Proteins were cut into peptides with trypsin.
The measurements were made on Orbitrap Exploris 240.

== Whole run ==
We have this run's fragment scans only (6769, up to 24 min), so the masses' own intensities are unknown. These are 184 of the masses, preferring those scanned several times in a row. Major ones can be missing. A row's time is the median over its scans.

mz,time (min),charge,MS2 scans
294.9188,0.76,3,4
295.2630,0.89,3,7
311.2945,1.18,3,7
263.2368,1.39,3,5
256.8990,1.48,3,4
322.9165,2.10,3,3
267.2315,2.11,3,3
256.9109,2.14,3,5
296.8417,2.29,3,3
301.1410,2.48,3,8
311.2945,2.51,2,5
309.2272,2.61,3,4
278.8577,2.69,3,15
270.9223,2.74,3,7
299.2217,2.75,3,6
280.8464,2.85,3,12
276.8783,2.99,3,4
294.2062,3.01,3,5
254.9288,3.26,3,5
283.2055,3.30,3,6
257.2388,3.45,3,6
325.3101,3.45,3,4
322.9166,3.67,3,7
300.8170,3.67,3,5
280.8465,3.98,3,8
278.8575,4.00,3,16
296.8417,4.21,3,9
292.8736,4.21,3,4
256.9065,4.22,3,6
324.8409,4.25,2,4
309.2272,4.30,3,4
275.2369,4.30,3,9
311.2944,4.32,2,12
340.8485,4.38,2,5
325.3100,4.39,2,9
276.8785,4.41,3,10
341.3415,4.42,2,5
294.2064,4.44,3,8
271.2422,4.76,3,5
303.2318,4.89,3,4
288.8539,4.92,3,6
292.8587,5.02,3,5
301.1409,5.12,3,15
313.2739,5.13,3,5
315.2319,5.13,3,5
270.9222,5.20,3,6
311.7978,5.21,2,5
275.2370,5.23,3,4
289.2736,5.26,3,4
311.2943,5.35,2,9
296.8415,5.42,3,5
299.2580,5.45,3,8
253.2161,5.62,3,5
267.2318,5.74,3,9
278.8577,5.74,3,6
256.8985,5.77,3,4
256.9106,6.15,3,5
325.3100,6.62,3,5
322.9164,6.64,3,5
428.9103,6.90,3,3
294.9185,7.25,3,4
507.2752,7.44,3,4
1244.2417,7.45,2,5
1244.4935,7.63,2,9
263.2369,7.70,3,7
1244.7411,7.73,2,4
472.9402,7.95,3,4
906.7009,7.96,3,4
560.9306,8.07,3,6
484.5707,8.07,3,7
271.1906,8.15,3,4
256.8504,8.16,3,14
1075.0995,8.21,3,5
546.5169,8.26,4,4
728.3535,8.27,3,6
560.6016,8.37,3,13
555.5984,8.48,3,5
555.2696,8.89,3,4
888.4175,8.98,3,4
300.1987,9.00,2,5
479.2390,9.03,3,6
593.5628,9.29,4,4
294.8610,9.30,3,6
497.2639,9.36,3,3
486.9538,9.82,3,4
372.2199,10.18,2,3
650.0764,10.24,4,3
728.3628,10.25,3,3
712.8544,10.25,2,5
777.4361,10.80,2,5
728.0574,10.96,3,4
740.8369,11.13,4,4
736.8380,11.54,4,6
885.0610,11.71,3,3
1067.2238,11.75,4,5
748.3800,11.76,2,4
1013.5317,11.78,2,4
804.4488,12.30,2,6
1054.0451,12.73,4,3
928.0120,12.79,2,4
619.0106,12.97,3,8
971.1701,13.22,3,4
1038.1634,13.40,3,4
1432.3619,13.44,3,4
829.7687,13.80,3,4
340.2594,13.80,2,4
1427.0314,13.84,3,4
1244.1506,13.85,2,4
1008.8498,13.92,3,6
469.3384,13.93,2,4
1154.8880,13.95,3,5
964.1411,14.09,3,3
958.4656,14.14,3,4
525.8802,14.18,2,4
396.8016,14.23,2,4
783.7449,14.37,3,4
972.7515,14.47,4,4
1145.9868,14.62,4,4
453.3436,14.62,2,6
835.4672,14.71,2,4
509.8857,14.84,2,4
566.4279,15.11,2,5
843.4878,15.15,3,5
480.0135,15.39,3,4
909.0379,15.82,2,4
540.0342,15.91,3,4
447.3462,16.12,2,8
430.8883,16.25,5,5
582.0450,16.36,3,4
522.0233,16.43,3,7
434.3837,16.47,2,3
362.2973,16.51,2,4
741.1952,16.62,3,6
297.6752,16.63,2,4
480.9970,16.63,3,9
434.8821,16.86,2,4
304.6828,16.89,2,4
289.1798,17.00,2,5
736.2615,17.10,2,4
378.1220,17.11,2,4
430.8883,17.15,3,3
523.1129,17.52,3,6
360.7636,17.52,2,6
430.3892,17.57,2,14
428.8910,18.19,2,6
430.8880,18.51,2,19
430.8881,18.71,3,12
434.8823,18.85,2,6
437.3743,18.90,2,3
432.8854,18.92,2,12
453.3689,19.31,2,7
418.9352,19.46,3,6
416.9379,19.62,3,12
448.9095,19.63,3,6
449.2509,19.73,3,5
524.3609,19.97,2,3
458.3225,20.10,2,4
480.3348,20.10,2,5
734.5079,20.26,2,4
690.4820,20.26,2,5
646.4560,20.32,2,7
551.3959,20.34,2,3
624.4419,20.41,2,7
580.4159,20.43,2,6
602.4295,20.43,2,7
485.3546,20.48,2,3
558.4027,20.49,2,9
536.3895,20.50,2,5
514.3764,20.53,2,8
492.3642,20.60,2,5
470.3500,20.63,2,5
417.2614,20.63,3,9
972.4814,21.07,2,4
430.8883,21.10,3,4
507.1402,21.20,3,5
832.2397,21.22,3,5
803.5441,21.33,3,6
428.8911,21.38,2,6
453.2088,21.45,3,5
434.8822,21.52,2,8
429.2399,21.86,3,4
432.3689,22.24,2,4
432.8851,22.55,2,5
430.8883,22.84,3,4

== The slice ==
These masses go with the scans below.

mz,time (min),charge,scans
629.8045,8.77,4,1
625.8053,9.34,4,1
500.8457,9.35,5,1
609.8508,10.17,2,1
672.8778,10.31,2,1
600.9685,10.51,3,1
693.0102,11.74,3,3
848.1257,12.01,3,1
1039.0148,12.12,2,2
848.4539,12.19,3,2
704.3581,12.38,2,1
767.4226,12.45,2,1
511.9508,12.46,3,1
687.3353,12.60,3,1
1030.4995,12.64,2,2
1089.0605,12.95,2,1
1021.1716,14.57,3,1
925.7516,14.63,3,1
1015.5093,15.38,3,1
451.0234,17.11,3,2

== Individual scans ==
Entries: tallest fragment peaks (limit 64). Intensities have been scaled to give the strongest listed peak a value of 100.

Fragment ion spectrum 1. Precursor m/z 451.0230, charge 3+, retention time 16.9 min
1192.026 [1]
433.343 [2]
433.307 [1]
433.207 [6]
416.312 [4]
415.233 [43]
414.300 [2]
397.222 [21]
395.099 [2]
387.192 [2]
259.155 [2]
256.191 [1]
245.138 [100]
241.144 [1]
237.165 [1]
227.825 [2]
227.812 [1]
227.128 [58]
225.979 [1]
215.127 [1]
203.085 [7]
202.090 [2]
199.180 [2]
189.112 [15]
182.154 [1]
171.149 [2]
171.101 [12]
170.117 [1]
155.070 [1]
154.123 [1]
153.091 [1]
Possible peptides: unidentified

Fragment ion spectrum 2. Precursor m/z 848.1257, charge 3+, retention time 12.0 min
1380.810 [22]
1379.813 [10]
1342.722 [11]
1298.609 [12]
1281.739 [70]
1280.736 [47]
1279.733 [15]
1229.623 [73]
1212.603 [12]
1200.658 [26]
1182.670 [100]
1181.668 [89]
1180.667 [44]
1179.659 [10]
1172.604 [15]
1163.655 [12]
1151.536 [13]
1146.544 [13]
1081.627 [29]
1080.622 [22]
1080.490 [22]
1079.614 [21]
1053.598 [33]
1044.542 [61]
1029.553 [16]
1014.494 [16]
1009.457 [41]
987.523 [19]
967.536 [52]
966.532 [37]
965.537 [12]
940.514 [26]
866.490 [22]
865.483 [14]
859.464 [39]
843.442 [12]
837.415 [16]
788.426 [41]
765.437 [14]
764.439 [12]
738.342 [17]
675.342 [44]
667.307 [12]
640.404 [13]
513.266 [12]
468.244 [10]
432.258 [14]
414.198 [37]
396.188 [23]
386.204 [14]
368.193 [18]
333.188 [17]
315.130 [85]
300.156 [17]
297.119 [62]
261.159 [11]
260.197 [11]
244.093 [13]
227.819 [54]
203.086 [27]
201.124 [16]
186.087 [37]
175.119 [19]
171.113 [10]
Possible peptides:
- ADLLKVNGEIFIGQGQALNEVASR 99%
Peak assignments:
175.119  y1
300.156  b3
333.188  y3
386.204  y7-NH3 2+
414.198  int(NGEI)
432.258  y4
640.404  b6
675.342  y6
788.426  y7
859.464  y8
940.514  b9
987.523  y9
1044.542  y10
1053.598  b10
1172.604  y11
1200.658  b11
1212.603  y12-NH3
1229.623  y12

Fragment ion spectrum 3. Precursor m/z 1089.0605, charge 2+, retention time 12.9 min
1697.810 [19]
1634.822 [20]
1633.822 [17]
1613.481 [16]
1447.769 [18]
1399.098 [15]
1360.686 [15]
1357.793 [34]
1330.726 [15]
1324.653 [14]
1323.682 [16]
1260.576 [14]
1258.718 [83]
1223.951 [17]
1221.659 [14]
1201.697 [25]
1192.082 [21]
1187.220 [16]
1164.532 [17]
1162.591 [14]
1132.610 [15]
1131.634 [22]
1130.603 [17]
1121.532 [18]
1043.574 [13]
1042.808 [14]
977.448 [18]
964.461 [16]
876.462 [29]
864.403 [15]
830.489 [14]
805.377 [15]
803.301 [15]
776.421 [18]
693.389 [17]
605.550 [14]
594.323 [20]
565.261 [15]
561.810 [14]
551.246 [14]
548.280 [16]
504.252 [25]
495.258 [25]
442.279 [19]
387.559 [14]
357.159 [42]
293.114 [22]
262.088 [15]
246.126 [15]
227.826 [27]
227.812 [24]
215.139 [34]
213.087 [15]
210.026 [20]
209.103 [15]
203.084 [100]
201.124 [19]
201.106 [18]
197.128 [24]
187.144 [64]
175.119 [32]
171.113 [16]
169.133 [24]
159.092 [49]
Possible peptides:
- YEGNPMQVGPLANIVVNYAK 90%
Peak assignments:
201.124  y2-NH3
293.114  b2
495.258  y4
594.323  y5
693.389  y6
803.301  b7-NH3
1201.697  y11
1258.718  y12
1357.793  y13

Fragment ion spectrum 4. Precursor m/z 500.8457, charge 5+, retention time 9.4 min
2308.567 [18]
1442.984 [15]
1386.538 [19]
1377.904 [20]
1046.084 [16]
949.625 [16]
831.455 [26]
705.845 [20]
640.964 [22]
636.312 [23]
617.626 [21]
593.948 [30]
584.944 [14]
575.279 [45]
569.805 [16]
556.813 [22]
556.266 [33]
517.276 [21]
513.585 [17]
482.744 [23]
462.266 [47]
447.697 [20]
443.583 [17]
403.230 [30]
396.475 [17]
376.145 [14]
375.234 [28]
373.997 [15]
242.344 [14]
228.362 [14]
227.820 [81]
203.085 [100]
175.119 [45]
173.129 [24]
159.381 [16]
Possible peptides:
- AMDRIFTLHADHEQNASTSTVR 90%
Peak assignments:
175.119  y1
203.085  b2
375.234  y3
462.266  y4
569.805  b10-H2O 2+
593.948  b15 3+
617.626  b16 3+
636.312  b11 2+

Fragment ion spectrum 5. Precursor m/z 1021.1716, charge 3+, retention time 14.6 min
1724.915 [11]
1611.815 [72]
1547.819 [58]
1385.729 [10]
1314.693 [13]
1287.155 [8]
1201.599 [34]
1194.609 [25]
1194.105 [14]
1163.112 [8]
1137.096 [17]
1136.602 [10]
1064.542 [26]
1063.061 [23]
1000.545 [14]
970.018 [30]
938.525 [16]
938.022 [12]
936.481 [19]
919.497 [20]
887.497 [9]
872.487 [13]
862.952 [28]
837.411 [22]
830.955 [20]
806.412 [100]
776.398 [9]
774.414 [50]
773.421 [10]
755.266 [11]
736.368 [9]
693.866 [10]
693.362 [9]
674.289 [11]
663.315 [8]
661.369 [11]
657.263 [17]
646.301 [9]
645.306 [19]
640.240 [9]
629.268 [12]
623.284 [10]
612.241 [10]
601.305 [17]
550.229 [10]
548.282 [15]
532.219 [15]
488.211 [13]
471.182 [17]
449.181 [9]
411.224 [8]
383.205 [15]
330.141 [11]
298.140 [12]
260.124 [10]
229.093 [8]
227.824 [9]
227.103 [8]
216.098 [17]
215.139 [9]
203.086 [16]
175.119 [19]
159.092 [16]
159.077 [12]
Possible peptides:
- SATNNWDFWTLLPEALHQVTIVM[Oxidation]SDR via the M+1 peak 99%
Peak assignments:
159.077  b2
159.092  Imm-W
175.119  y1
215.139  int(TL)
216.098  int(TN)
227.103  int(PE)
229.093  int(NN)
260.124  b3
298.140  int(PEA)
330.141  int(TNN)
411.224  int(LPEA)
449.181  int(WDF)
471.182  b5-NH3
488.211  b5
548.282  int(PEALH)
550.229  int(DFWT)
601.305  y10 2+
623.284  y5
657.263  b6-NH3
661.369  y12-CH4SO 2+
674.289  b6
693.362  y12 2+
693.866  y12 2+ iso1
736.368  y6
773.421  y7-CH4SO
774.414  y14-CH4SO 2+
806.412  y14 2+
830.955  y15-CH4SO 2+
837.411  y7
862.952  y15 2+
872.487  y8-CH4SO
887.497  y16-CH4SO 2+
919.497  y16 2+
936.481  y8
938.022  y17-CH4SO 2+
938.525  y17-CH4SO 2+ iso1
970.018  y17 2+
1000.545  y9-CH4SO
1063.061  y18 2+
1064.542  y9
1136.602  y19 2+
1137.096  y19 2+ iso1
1194.105  y20 2+
1194.609  y20 2+ iso1
1201.599  y10
1287.155  y21 2+
1314.693  y11
1385.729  y12
1547.819  y14-CH4SO
1611.815  y14
1724.915  y15

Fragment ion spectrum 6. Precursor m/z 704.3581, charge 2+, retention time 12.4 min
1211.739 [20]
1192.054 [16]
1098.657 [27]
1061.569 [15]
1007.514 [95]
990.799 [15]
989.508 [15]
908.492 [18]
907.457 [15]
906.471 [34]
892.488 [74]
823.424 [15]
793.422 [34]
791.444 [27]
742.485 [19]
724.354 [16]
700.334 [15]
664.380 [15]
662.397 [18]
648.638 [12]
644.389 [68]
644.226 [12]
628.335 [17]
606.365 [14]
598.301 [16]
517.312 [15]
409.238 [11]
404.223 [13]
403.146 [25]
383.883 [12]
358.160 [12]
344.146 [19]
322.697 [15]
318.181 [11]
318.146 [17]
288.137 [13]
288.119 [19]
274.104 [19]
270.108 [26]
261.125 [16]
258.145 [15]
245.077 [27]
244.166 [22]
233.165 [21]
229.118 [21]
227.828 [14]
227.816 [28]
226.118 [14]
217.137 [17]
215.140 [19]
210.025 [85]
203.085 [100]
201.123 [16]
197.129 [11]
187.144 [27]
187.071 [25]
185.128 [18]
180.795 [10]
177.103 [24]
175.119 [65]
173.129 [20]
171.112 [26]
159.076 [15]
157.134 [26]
Possible peptides:
- SADEIVEFLQTR 99%
Peak assignments:
159.076  b2
175.119  y1
274.104  b3
403.146  b4
404.223  y3
517.312  y4
664.380  y5
793.422  y6
892.488  y7
Likely also present: ADTLTDEINFLR/2 at m/z 704.36, with b2 187.071, b3 288.119, y5 662.397, y6 791.444, y7 906.471, y8 1007.514

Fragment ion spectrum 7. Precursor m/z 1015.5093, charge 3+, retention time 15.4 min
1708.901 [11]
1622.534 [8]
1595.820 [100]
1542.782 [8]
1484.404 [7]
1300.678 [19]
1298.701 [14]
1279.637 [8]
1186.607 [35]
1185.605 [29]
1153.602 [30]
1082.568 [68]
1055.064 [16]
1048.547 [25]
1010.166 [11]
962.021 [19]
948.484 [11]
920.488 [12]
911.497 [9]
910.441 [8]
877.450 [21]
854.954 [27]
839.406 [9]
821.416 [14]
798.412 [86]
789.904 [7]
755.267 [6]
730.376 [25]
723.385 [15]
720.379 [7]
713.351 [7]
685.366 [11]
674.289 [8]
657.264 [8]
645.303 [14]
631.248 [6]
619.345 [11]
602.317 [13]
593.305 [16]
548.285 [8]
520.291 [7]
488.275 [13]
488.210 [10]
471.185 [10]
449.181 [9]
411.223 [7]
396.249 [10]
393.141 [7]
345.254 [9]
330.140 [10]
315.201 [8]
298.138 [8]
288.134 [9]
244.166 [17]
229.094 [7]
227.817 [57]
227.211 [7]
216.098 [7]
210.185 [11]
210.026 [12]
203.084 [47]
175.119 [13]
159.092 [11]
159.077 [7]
Possible peptides:
- SATNNWDFWTLLPEALHQVTIVMSDR 99%
Peak assignments:
159.077  b2
159.092  Imm-W
175.119  y1
216.098  int(TN)
229.094  int(NN)
288.134  int(WT)
298.138  int(PEA)
330.140  int(TNN)
411.223  int(LPEA)
449.181  int(WDF)
471.185  b5-NH3
488.210  b5
548.285  int(FWTL)
593.305  y10 2+
657.264  b6-NH3
674.289  b6
685.366  y12 2+
789.904  y14-NH3 2+
798.412  y14 2+
821.416  y7
854.954  y15 2+
911.497  y16 2+
920.488  y8
962.021  y17 2+
1048.547  y9
1055.064  y18 2+
1185.605  y10
1186.607  y10 iso1
1595.820  y14
1708.901  y15

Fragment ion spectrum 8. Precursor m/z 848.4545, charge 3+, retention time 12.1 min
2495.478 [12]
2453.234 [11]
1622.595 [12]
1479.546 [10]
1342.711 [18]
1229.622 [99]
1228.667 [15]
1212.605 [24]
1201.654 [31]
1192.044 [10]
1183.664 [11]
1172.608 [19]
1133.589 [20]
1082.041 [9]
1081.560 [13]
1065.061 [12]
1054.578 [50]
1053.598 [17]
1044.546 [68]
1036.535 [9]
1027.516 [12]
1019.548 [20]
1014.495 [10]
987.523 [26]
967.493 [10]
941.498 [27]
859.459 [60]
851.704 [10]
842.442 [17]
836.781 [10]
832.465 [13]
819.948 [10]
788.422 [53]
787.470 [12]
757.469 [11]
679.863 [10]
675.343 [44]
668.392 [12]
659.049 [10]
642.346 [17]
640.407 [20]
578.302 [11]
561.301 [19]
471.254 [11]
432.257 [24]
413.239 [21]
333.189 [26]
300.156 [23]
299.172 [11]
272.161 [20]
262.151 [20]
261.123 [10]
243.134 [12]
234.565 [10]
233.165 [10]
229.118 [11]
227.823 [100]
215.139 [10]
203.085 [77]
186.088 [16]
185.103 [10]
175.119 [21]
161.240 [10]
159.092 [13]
Relative to scan 2, this peptide measures about 0.99 Da heavier. Recurring here: scan 2's y4, y6, y7, y8, y9, y10, y11 and y12. Shifted by that mass: scan 2's b9 to 941.498, b10 to 1054.578, b11 to 1201.654.
Possible peptides:
- ADLLKVN[Deamidated]GEIFIGQGQALNEVASR 95%
Peak assignments:
175.119  y1
186.088  int(GQ)
215.139  int(EI-CO)
229.118  int(DL)
243.134  int(EI)
262.151  y2
272.161  a3
299.172  int(IGQ)
300.156  b3
333.189  y3
413.239  b4
432.257  y4
471.254  b9 2+
561.301  y5
640.407  b6
675.343  y6
788.422  y7
842.442  p-H2O 3+
859.459  y8
941.498  b9
987.523  y9
1027.516  y10-NH3
1044.546  y10
1054.578  b10
1172.608  y11
1201.654  b11
1212.605  y12-NH3
1229.622  y12
1342.711  y13

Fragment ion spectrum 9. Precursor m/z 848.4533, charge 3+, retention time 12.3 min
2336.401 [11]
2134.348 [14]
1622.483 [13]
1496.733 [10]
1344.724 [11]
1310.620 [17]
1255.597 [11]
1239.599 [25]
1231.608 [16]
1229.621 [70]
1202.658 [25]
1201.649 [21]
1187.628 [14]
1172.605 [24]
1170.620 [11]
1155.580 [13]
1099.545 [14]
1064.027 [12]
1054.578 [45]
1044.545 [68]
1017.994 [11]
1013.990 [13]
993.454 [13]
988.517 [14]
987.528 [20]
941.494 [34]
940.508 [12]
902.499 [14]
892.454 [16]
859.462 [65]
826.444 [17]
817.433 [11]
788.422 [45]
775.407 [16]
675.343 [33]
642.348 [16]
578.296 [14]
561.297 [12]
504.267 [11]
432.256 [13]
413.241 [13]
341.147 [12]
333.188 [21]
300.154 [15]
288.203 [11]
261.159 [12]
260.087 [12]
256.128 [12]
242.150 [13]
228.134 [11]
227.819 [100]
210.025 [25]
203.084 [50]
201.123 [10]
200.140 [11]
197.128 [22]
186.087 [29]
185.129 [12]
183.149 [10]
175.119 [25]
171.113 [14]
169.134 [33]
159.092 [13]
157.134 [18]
Same precursor as scan 8 and at about the same time. Recurring here: that scan's y5, y6, y7, y8, y9, y10, y11 and y12.
Possible peptides:
- ADLLKVN[Deamidated]GEIFIGQGQALNEVASR 90%
Peak assignments:
157.134  int(AL-CO)
171.113  int(IG)
175.119  y1
185.129  int(AL)
186.087  int(GQ)
200.140  int(LN-CO)
228.134  int(LN)
261.159  int(IF)
300.154  b3
333.188  y3
413.241  b4
432.256  y4
561.297  y5
578.296  y11-NH3 2+
675.343  y6
788.422  y7
859.462  y8
941.494  b9
987.528  y9
1044.545  y10
1054.578  b10
1155.580  y11-NH3
1170.620  y22-NH3 2+
1172.605  y11
1201.649  b11
1202.658  b11 iso1
1229.621  y12

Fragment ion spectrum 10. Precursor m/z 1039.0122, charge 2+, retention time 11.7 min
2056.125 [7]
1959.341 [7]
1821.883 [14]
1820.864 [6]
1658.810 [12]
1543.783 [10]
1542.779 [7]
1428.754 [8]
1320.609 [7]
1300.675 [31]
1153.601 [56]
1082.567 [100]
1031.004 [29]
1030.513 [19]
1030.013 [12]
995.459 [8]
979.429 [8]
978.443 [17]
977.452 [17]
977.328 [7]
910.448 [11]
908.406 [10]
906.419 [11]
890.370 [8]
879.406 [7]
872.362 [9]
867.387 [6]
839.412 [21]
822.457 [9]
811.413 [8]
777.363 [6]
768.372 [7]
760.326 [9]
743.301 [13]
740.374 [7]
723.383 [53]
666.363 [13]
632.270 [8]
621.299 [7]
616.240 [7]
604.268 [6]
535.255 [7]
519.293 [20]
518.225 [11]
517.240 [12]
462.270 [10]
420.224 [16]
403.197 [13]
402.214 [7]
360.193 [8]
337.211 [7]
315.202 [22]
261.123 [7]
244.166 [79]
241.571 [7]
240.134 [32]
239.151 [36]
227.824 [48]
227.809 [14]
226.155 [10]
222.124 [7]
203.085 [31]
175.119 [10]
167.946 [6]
Possible peptides:
- QKYDNQFAPYVGFGFAPK 99%
Peak assignments:
226.155  y2-H2O
239.151  b2-H2O
240.134  b2-NH3
244.166  y2
261.123  int(PY)
315.202  y3
360.193  int(PYV)
402.214  b3-H2O
403.197  b3-NH3
420.224  b3
462.270  y4
517.240  b4-H2O
518.225  b4-NH3
519.293  y5
535.255  b4
621.299  int(PYVGFG)
632.270  b5-NH3
666.363  y6
723.383  y7
760.326  b6-NH3
822.457  y8
906.419  b7-H2O
977.452  b8-H2O
995.459  b8
1030.013  p-H2O 2+
1030.513  p-H2O 2+ iso1
1082.567  y10
1153.601  y11
1300.675  y12
1542.779  y14
1543.783  y14 iso1
1820.864  y16

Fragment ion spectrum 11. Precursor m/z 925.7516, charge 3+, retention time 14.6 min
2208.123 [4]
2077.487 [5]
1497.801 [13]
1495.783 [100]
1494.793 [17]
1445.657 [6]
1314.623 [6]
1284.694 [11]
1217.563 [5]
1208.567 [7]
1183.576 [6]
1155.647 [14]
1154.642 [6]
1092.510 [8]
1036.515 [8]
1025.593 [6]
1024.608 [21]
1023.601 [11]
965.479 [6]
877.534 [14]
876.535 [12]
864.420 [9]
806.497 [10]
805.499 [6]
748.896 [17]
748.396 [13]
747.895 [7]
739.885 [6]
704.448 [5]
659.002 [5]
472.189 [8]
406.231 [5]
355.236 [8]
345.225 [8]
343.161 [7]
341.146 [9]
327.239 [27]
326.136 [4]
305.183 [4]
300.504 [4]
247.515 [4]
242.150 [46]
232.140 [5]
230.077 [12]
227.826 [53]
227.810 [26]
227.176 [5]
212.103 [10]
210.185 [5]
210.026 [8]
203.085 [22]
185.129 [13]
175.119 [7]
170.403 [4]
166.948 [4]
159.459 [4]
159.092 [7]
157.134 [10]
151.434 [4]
Possible peptides:
- NDLSYAENFLYMMFATPADRDYK 90%
Peak assignments:
230.077  b2
326.136  b3-NH3
343.161  b3
864.420  y7
965.479  y8
1036.515  y9
1183.576  y10
1314.623  y11
1445.657  y12

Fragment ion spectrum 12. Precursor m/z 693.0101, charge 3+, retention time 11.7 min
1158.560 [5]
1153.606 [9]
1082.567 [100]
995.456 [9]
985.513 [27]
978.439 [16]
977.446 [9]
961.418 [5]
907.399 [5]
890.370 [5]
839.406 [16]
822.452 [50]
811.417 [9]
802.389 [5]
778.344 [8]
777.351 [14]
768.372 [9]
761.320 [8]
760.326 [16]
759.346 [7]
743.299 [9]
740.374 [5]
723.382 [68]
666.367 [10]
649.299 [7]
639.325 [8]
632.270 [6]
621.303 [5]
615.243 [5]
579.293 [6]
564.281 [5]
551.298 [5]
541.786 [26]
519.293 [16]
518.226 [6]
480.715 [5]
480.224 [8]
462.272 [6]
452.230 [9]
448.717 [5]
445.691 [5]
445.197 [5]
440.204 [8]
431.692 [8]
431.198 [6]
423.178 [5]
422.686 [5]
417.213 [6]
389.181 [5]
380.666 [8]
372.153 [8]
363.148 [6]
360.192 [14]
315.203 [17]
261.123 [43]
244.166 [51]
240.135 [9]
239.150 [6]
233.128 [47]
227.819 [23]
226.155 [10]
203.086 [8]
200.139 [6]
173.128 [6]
The same neutral mass as scan 10, in a different charge state and at about the same time. Recurring here: scan 10's y3, y4, y5, y6, y7, y8, y10 and y11.
Possible peptides:
- QKYDNQFAPYVGFGFAPK 99%
Peak assignments:
226.155  y2-H2O
233.128  int(PY-CO)
239.150  b2-H2O
240.135  b2-NH3
244.166  y2
261.123  int(PY)
315.203  y3
360.192  int(PYV)
380.666  b6-NH3 2+
389.181  b6 2+
417.213  int(PYVG)
462.272  y4
518.226  b4-NH3
519.293  y5
541.786  y10 2+
564.281  int(PYVGF)
621.303  a5
632.270  b5-NH3
649.299  b5
666.367  y6
723.382  y7
759.346  b6-H2O
760.326  b6-NH3
777.351  b6
822.452  y8
907.399  b7-NH3
977.446  b8-H2O
978.439  b8-NH3
985.513  y9
995.456  b8
1082.567  y10
1153.606  y11

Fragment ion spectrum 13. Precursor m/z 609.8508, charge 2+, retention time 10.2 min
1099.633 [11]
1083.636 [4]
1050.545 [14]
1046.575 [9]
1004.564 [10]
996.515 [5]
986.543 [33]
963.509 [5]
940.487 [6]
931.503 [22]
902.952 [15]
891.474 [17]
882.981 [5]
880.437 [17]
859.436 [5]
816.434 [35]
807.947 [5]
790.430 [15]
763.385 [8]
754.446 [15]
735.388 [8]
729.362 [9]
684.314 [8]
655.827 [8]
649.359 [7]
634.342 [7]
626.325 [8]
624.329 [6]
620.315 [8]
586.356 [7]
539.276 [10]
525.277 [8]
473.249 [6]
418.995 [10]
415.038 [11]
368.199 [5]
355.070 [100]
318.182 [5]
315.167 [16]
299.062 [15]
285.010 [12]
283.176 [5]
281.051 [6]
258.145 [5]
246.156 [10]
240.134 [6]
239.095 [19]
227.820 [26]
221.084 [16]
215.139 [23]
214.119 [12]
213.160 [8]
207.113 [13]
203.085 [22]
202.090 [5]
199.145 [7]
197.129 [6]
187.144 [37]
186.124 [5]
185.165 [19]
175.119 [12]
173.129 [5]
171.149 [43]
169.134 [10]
Possible peptides:
- TLLTGVGVTTEK 90%
Peak assignments:
187.144  a2
197.129  b2-H2O
215.139  b2
258.145  y2-H2O
634.342  y6
790.430  y8
891.474  y9
986.543  y10-H2O
1004.564  y10
1099.633  y11-H2O

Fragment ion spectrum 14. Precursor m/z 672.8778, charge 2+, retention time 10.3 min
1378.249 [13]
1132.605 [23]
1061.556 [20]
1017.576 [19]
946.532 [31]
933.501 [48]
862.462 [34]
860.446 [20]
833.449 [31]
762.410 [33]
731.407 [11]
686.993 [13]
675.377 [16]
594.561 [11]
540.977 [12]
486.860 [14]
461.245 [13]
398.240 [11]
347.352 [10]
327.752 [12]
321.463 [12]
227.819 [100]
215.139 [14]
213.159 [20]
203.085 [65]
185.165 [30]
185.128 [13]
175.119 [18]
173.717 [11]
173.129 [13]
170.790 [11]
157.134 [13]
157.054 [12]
Possible peptides:
- VLAQASTLDASLR 90%
Peak assignments:
175.119  y1
185.165  a2
213.159  b2
862.462  y8
933.501  y9
1061.556  y10
1132.605  y11

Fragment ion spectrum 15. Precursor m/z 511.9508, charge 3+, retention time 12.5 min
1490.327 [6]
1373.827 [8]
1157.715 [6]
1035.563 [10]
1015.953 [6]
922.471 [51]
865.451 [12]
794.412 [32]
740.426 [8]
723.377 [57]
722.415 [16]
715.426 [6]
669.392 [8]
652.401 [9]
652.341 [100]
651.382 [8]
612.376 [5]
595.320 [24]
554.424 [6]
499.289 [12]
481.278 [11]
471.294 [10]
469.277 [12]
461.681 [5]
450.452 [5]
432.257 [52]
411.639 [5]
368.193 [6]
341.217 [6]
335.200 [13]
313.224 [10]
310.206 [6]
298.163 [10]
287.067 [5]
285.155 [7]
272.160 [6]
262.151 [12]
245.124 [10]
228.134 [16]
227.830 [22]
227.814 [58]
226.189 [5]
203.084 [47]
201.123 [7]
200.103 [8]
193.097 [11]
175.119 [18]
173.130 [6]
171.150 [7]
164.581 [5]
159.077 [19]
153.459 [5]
Possible peptides:
- SALGGLIGAAAGYGLSR 99%
Peak assignments:
159.077  b2
173.130  int(LS-CO)
175.119  y1
200.103  int(GAA)
201.123  int(LS)
228.134  int(LGG)
245.124  y2-NH3
262.151  y2
272.160  b3
298.163  y5 2+
341.217  int(LGGL)
368.193  b5-H2O
432.257  y4
471.294  a6
481.278  b6-H2O
499.289  b6
595.320  y5
612.376  b7
651.382  b8-H2O
652.341  y6
669.392  b8
722.415  b9-H2O
723.377  y7
740.426  b9
794.412  y8
865.451  y9
922.471  y10
1035.563  y11

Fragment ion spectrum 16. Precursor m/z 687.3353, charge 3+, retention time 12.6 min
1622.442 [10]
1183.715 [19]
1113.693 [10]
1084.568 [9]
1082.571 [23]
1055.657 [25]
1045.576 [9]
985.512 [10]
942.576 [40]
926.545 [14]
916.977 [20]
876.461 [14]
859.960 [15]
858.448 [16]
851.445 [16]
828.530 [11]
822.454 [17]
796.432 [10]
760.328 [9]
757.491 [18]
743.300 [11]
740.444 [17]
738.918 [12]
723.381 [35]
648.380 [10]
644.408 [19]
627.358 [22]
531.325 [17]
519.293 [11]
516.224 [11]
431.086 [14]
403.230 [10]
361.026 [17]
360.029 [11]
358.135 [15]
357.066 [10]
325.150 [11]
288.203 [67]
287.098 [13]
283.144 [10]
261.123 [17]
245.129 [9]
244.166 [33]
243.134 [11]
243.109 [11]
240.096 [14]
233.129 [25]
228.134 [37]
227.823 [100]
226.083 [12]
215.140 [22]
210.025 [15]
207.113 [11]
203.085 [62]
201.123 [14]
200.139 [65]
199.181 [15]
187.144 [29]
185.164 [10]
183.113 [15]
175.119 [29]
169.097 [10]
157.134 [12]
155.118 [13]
Compared with scan 12, this peptide measures about 17.02 Da lighter. Shared peaks include that scan's y2, y5, y7, y8, y9 and y10. Moved by the same mass: that scan's b6 to 760.328.
Possible peptides:
- [Gln->pyro-Glu]-QKYDNQFAPYVGFGFAPK 90%
Peak assignments:
244.166  y2
519.293  y5
723.381  y7
743.300  b6-NH3
760.328  b6
822.454  y8
985.512  y9
1082.571  y10

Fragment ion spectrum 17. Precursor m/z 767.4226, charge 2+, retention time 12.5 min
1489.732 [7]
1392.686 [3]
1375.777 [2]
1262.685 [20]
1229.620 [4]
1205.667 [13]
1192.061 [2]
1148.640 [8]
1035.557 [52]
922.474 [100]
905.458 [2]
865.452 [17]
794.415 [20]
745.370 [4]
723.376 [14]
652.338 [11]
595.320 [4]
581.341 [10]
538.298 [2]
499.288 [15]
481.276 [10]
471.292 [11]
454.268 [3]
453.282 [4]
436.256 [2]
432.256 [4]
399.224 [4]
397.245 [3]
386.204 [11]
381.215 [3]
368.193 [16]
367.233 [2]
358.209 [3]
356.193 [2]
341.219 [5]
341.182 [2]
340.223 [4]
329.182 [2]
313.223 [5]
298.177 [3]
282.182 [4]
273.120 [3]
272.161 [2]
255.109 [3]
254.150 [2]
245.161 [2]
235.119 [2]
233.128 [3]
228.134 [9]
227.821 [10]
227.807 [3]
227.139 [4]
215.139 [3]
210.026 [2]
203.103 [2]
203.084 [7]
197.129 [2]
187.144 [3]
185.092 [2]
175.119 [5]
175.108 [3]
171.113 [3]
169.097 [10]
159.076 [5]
The same neutral mass as scan 15, in a different charge state and at about the same time. Recurring here: scan 15's y4, y5, y6, y7, y8, y9, y10 and y11.
Possible peptides:
- SALGGLIGAAAGYGLSR 99%
Peak assignments:
159.076  b2
171.113  int(LG)
175.119  y1
228.134  int(LGG)
254.150  b3-H2O
272.161  b3
329.182  b4
341.219  int(LGGL)
358.209  y3-NH3
368.193  b5-H2O
386.204  b5
432.256  y4
471.292  a6
481.276  b6-H2O
499.288  b6
595.320  y5
652.338  y6
723.376  y7
794.415  y8
865.452  y9
922.474  y10
1035.557  y11
1148.640  y12
1205.667  y13
1262.685  y14
1375.777  y15
Likely also present: TTITLPALPYGYEDLAPHISK/3 at m/z 767.41, with b2 203.103, y5 581.341, y11 1229.620, y12 1392.686, y13 1489.732

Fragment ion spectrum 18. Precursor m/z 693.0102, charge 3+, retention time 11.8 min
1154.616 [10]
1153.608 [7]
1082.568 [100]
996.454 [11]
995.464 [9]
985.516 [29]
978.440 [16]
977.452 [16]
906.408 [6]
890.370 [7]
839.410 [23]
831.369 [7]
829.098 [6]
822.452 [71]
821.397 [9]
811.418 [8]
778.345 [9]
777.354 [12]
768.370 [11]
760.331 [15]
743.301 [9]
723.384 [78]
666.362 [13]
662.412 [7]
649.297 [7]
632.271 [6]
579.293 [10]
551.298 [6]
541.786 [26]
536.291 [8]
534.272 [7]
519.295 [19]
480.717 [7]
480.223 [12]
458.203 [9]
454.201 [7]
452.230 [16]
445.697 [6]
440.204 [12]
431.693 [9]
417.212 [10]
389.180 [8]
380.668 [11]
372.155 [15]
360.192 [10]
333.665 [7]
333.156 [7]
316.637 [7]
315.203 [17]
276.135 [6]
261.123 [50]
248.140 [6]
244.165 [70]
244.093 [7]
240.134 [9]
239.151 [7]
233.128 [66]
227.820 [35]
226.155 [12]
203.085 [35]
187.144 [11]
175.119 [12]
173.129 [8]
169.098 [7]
The same precursor as scan 12 and at about the same time. The peaks in common include scan 12's y5, y6, y7, y8, y9, y10, y10 2+ and y11.
Possible peptides:
- QKYDNQFAPYVGFGFAPK 99%
Peak assignments:
169.098  int(AP)
226.155  y2-H2O
233.128  int(PY-CO)
239.151  b2-H2O
240.134  b2-NH3
244.165  y2
248.140  int(QF-CO)
261.123  int(PY)
276.135  int(QF)
315.203  y3
316.637  b5-NH3 2+
360.192  int(PYV)
380.668  b6-NH3 2+
389.180  b6 2+
417.212  int(PYVG)
454.201  b7-NH3 2+
519.295  y5
541.786  y10 2+
632.271  b5-NH3
649.297  b5
666.362  y6
723.384  y7
760.331  b6-NH3
777.354  b6
822.452  y8
906.408  b7-H2O
977.452  b8-H2O
978.440  b8-NH3
985.516  y9
995.464  b8
1082.568  y10
1153.608  y11

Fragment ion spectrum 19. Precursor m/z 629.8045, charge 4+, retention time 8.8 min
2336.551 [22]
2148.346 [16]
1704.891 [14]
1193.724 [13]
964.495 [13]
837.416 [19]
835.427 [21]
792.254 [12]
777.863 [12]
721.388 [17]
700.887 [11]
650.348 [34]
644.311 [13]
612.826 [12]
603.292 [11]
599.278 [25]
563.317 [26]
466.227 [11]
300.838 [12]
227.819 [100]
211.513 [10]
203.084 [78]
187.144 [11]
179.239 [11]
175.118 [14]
Relative to scan 4, the neutral mass is about 16.00 Da heavier. Shared peaks include that scan's y1. Shifted by that mass, divided by the ion's charge: that scan's b11 2+ to 644.311, b15 3+ to 599.278.
Possible peptides:
- AM[Oxidation]DRIFTLHADHEQNASTSTVR 90%
Peak assignments:
175.118  y1
563.317  y5
599.278  b15 3+
603.292  b5
644.311  b11 2+
650.348  y6
721.388  y7
835.427  y8
964.495  b8

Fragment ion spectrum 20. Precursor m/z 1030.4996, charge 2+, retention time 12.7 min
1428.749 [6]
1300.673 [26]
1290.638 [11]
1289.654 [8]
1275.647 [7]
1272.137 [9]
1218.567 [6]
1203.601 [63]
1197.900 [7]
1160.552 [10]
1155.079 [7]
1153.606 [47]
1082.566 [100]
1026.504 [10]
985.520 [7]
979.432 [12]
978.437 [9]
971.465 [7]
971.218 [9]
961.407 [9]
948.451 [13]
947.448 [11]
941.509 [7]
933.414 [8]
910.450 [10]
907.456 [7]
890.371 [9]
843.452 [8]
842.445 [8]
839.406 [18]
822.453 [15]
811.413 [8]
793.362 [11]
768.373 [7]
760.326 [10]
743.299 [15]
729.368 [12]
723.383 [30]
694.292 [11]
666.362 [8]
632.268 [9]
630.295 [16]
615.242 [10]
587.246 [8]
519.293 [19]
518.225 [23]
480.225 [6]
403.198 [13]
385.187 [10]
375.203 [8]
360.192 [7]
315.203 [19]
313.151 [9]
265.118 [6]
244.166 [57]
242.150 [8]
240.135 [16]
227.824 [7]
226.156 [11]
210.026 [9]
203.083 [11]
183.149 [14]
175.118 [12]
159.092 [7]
Same neutral mass as scan 16, at another charge and at about the same time. The peaks in common include that scan's b6, y2, y5, y7, y8, y9 and y10.
Possible peptides:
- [Gln->pyro-Glu]-QKYDNQFAPYVGFGFAPK 99%
Peak assignments:
226.156  y2-H2O
240.135  b2
244.166  y2
315.203  y3
360.192  int(PYV)
375.203  a3
385.187  b3-H2O
403.198  b3
518.225  b4
519.293  y5
615.242  b5-NH3
632.268  b5
666.362  y6
723.383  y7
743.299  b6-NH3
760.326  b6
822.453  y8
890.371  b7-NH3
948.451  b17-H2O 2+
961.407  b8-NH3
978.437  b8
985.520  y9
1082.566  y10
1153.606  y11
1300.673  y12

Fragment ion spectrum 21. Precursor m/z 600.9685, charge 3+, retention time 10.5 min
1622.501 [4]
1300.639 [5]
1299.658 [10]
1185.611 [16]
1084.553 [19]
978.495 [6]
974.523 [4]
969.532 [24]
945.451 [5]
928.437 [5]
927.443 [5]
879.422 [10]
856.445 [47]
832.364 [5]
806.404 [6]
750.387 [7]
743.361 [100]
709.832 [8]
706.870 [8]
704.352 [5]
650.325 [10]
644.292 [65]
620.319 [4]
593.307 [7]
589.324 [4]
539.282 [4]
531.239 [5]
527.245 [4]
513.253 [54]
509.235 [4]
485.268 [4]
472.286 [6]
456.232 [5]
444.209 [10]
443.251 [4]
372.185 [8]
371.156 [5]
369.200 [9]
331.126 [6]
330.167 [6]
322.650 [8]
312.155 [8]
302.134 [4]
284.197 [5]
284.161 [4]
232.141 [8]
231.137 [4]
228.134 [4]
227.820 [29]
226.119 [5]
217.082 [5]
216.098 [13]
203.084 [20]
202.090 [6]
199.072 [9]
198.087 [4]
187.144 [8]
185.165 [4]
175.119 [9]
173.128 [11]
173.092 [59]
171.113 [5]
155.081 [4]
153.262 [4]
Possible peptides:
- TAESLNTDLIVMGSHGR 99%
Peak assignments:
155.081  b2-H2O
173.092  b2
175.119  y1
198.087  int(NT-H2O)
199.072  int(ES-H2O)
216.098  int(NT)
217.082  int(ES)
228.134  int(LN)
232.141  y2
302.134  b3
312.155  int(ESL-H2O)
322.650  y6 2+
330.167  int(ESL)
331.126  int(NTD)
369.200  y3
371.156  b4-H2O
372.185  y7 2+
443.251  int(TDLI)
444.209  int(ESLN)
456.232  y4
485.268  y9 2+
513.253  y5
593.307  y11 2+
644.292  y6
650.325  y12 2+
706.870  y13 2+
743.361  y7
750.387  y14 2+
806.404  y15-NH3 2+
832.364  b8
856.445  y8
927.443  b9-H2O
928.437  b9-NH3
945.451  b9
969.532  y9
1084.553  y10
1185.611  y11
1299.658  y12

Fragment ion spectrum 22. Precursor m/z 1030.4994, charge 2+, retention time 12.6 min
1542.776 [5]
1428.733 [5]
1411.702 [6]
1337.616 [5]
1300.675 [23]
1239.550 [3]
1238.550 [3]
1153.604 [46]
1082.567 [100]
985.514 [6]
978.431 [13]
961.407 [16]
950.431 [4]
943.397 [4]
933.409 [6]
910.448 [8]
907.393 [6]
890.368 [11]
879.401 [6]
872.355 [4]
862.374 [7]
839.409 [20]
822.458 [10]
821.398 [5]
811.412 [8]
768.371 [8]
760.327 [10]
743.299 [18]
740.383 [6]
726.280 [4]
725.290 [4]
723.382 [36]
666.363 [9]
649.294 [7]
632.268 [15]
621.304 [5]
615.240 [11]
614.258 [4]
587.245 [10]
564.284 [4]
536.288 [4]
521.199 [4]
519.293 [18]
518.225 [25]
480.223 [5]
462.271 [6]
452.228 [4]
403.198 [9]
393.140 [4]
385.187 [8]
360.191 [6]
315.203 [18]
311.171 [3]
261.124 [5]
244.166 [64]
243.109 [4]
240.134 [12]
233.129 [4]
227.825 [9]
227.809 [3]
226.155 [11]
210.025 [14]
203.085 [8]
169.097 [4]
Same neutral mass as scan 16, in a different charge state and at about the same time. Recurring here: that scan's b6, y2, y5, y7, y8, y9 and y10.
Possible peptides:
- [Gln->pyro-Glu]-QKYDNQFAPYVGFGFAPK 99%
Peak assignments:
169.097  int(AP)
226.155  y2-H2O
233.129  int(PY-CO)
240.134  b2
243.109  int(NQ)
244.166  y2
261.124  int(PY)
315.203  y3
360.191  int(PYV)
385.187  b3-H2O
393.140  int(YDN)
403.198  b3
462.271  y4
518.225  b4
519.293  y5
521.199  int(YDNQ)
564.284  int(PYVGF)
614.258  b5-H2O
615.240  b5-NH3
621.304  int(PYVGFG)
632.268  b5
666.363  y6
723.382  y7
743.299  b6-NH3
760.327  b6
822.458  y8
879.401  a7
890.368  b7-NH3
907.393  b7
950.431  a8
961.407  b8-NH3
978.431  b8
985.514  y9
1082.567  y10
1153.604  y11
1238.550  b10
1239.550  b10 iso1
1300.675  y12
1337.616  b11
1411.702  y13-NH3
1428.733  y13
1542.776  y14

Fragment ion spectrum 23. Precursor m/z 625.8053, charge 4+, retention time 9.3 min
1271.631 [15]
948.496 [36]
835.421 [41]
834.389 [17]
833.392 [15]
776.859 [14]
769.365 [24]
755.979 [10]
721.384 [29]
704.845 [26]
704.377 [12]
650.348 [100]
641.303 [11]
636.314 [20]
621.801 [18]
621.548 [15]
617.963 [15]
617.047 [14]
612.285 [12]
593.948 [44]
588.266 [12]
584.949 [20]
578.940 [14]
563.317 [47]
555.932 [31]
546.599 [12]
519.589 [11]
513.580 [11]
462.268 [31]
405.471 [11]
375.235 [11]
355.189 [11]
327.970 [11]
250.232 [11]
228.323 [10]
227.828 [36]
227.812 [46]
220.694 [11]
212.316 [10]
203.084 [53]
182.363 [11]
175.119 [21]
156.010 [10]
The same neutral mass as scan 4, in a different charge state and at about the same time. Shared peaks include that scan's b2, b11 2+, b15 3+, y1, y3 and y4.
Possible peptides:
- AMDRIFTLHADHEQNASTSTVR 99%
Peak assignments:
175.119  y1
203.084  b2
375.235  y3
462.268  y4
555.932  b14 3+
563.317  y5
593.948  b15 3+
621.548  p-NH3 4+
621.801  p-NH3 4+ iso1
636.314  b11 2+
650.348  y6
704.845  b12 2+
721.384  y7
769.365  b13 2+
776.859  y14 2+
833.392  b14 2+
835.421  b7
948.496  b8
1271.631  b11

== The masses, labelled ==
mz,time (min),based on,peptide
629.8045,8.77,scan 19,AM[Oxidation]DRIFTLHADHEQNASTSTVR
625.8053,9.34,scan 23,AMDRIFTLHADHEQNASTSTVR
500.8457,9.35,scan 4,AMDRIFTLHADHEQNASTSTVR
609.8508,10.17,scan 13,TLLTGVGVTTEK
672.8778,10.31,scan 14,VLAQASTLDASLR
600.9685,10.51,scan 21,TAESLNTDLIVMGSHGR
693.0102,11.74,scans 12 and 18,QKYDNQFAPYVGFGFAPK
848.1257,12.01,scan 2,ADLLKVNGEIFIGQGQALNEVASR
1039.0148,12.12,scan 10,QKYDNQFAPYVGFGFAPK
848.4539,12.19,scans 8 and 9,ADLLKVN[Deamidated]GEIFIGQGQALNEVASR
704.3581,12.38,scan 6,SADEIVEFLQTR
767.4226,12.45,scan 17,SALGGLIGAAAGYGLSR
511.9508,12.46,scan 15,SALGGLIGAAAGYGLSR
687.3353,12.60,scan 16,[Gln->pyro-Glu]-QKYDNQFAPYVGFGFAPK
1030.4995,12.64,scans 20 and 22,[Gln->pyro-Glu]-QKYDNQFAPYVGFGFAPK
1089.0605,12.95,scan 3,YEGNPMQVGPLANIVVNYAK
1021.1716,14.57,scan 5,SATNNWDFWTLLPEALHQVTIVM[Oxidation]SDR via the M+1 peak
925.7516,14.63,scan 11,NDLSYAENFLYMMFATPADRDYK
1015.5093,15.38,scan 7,SATNNWDFWTLLPEALHQVTIVMSDR
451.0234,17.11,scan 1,not assigned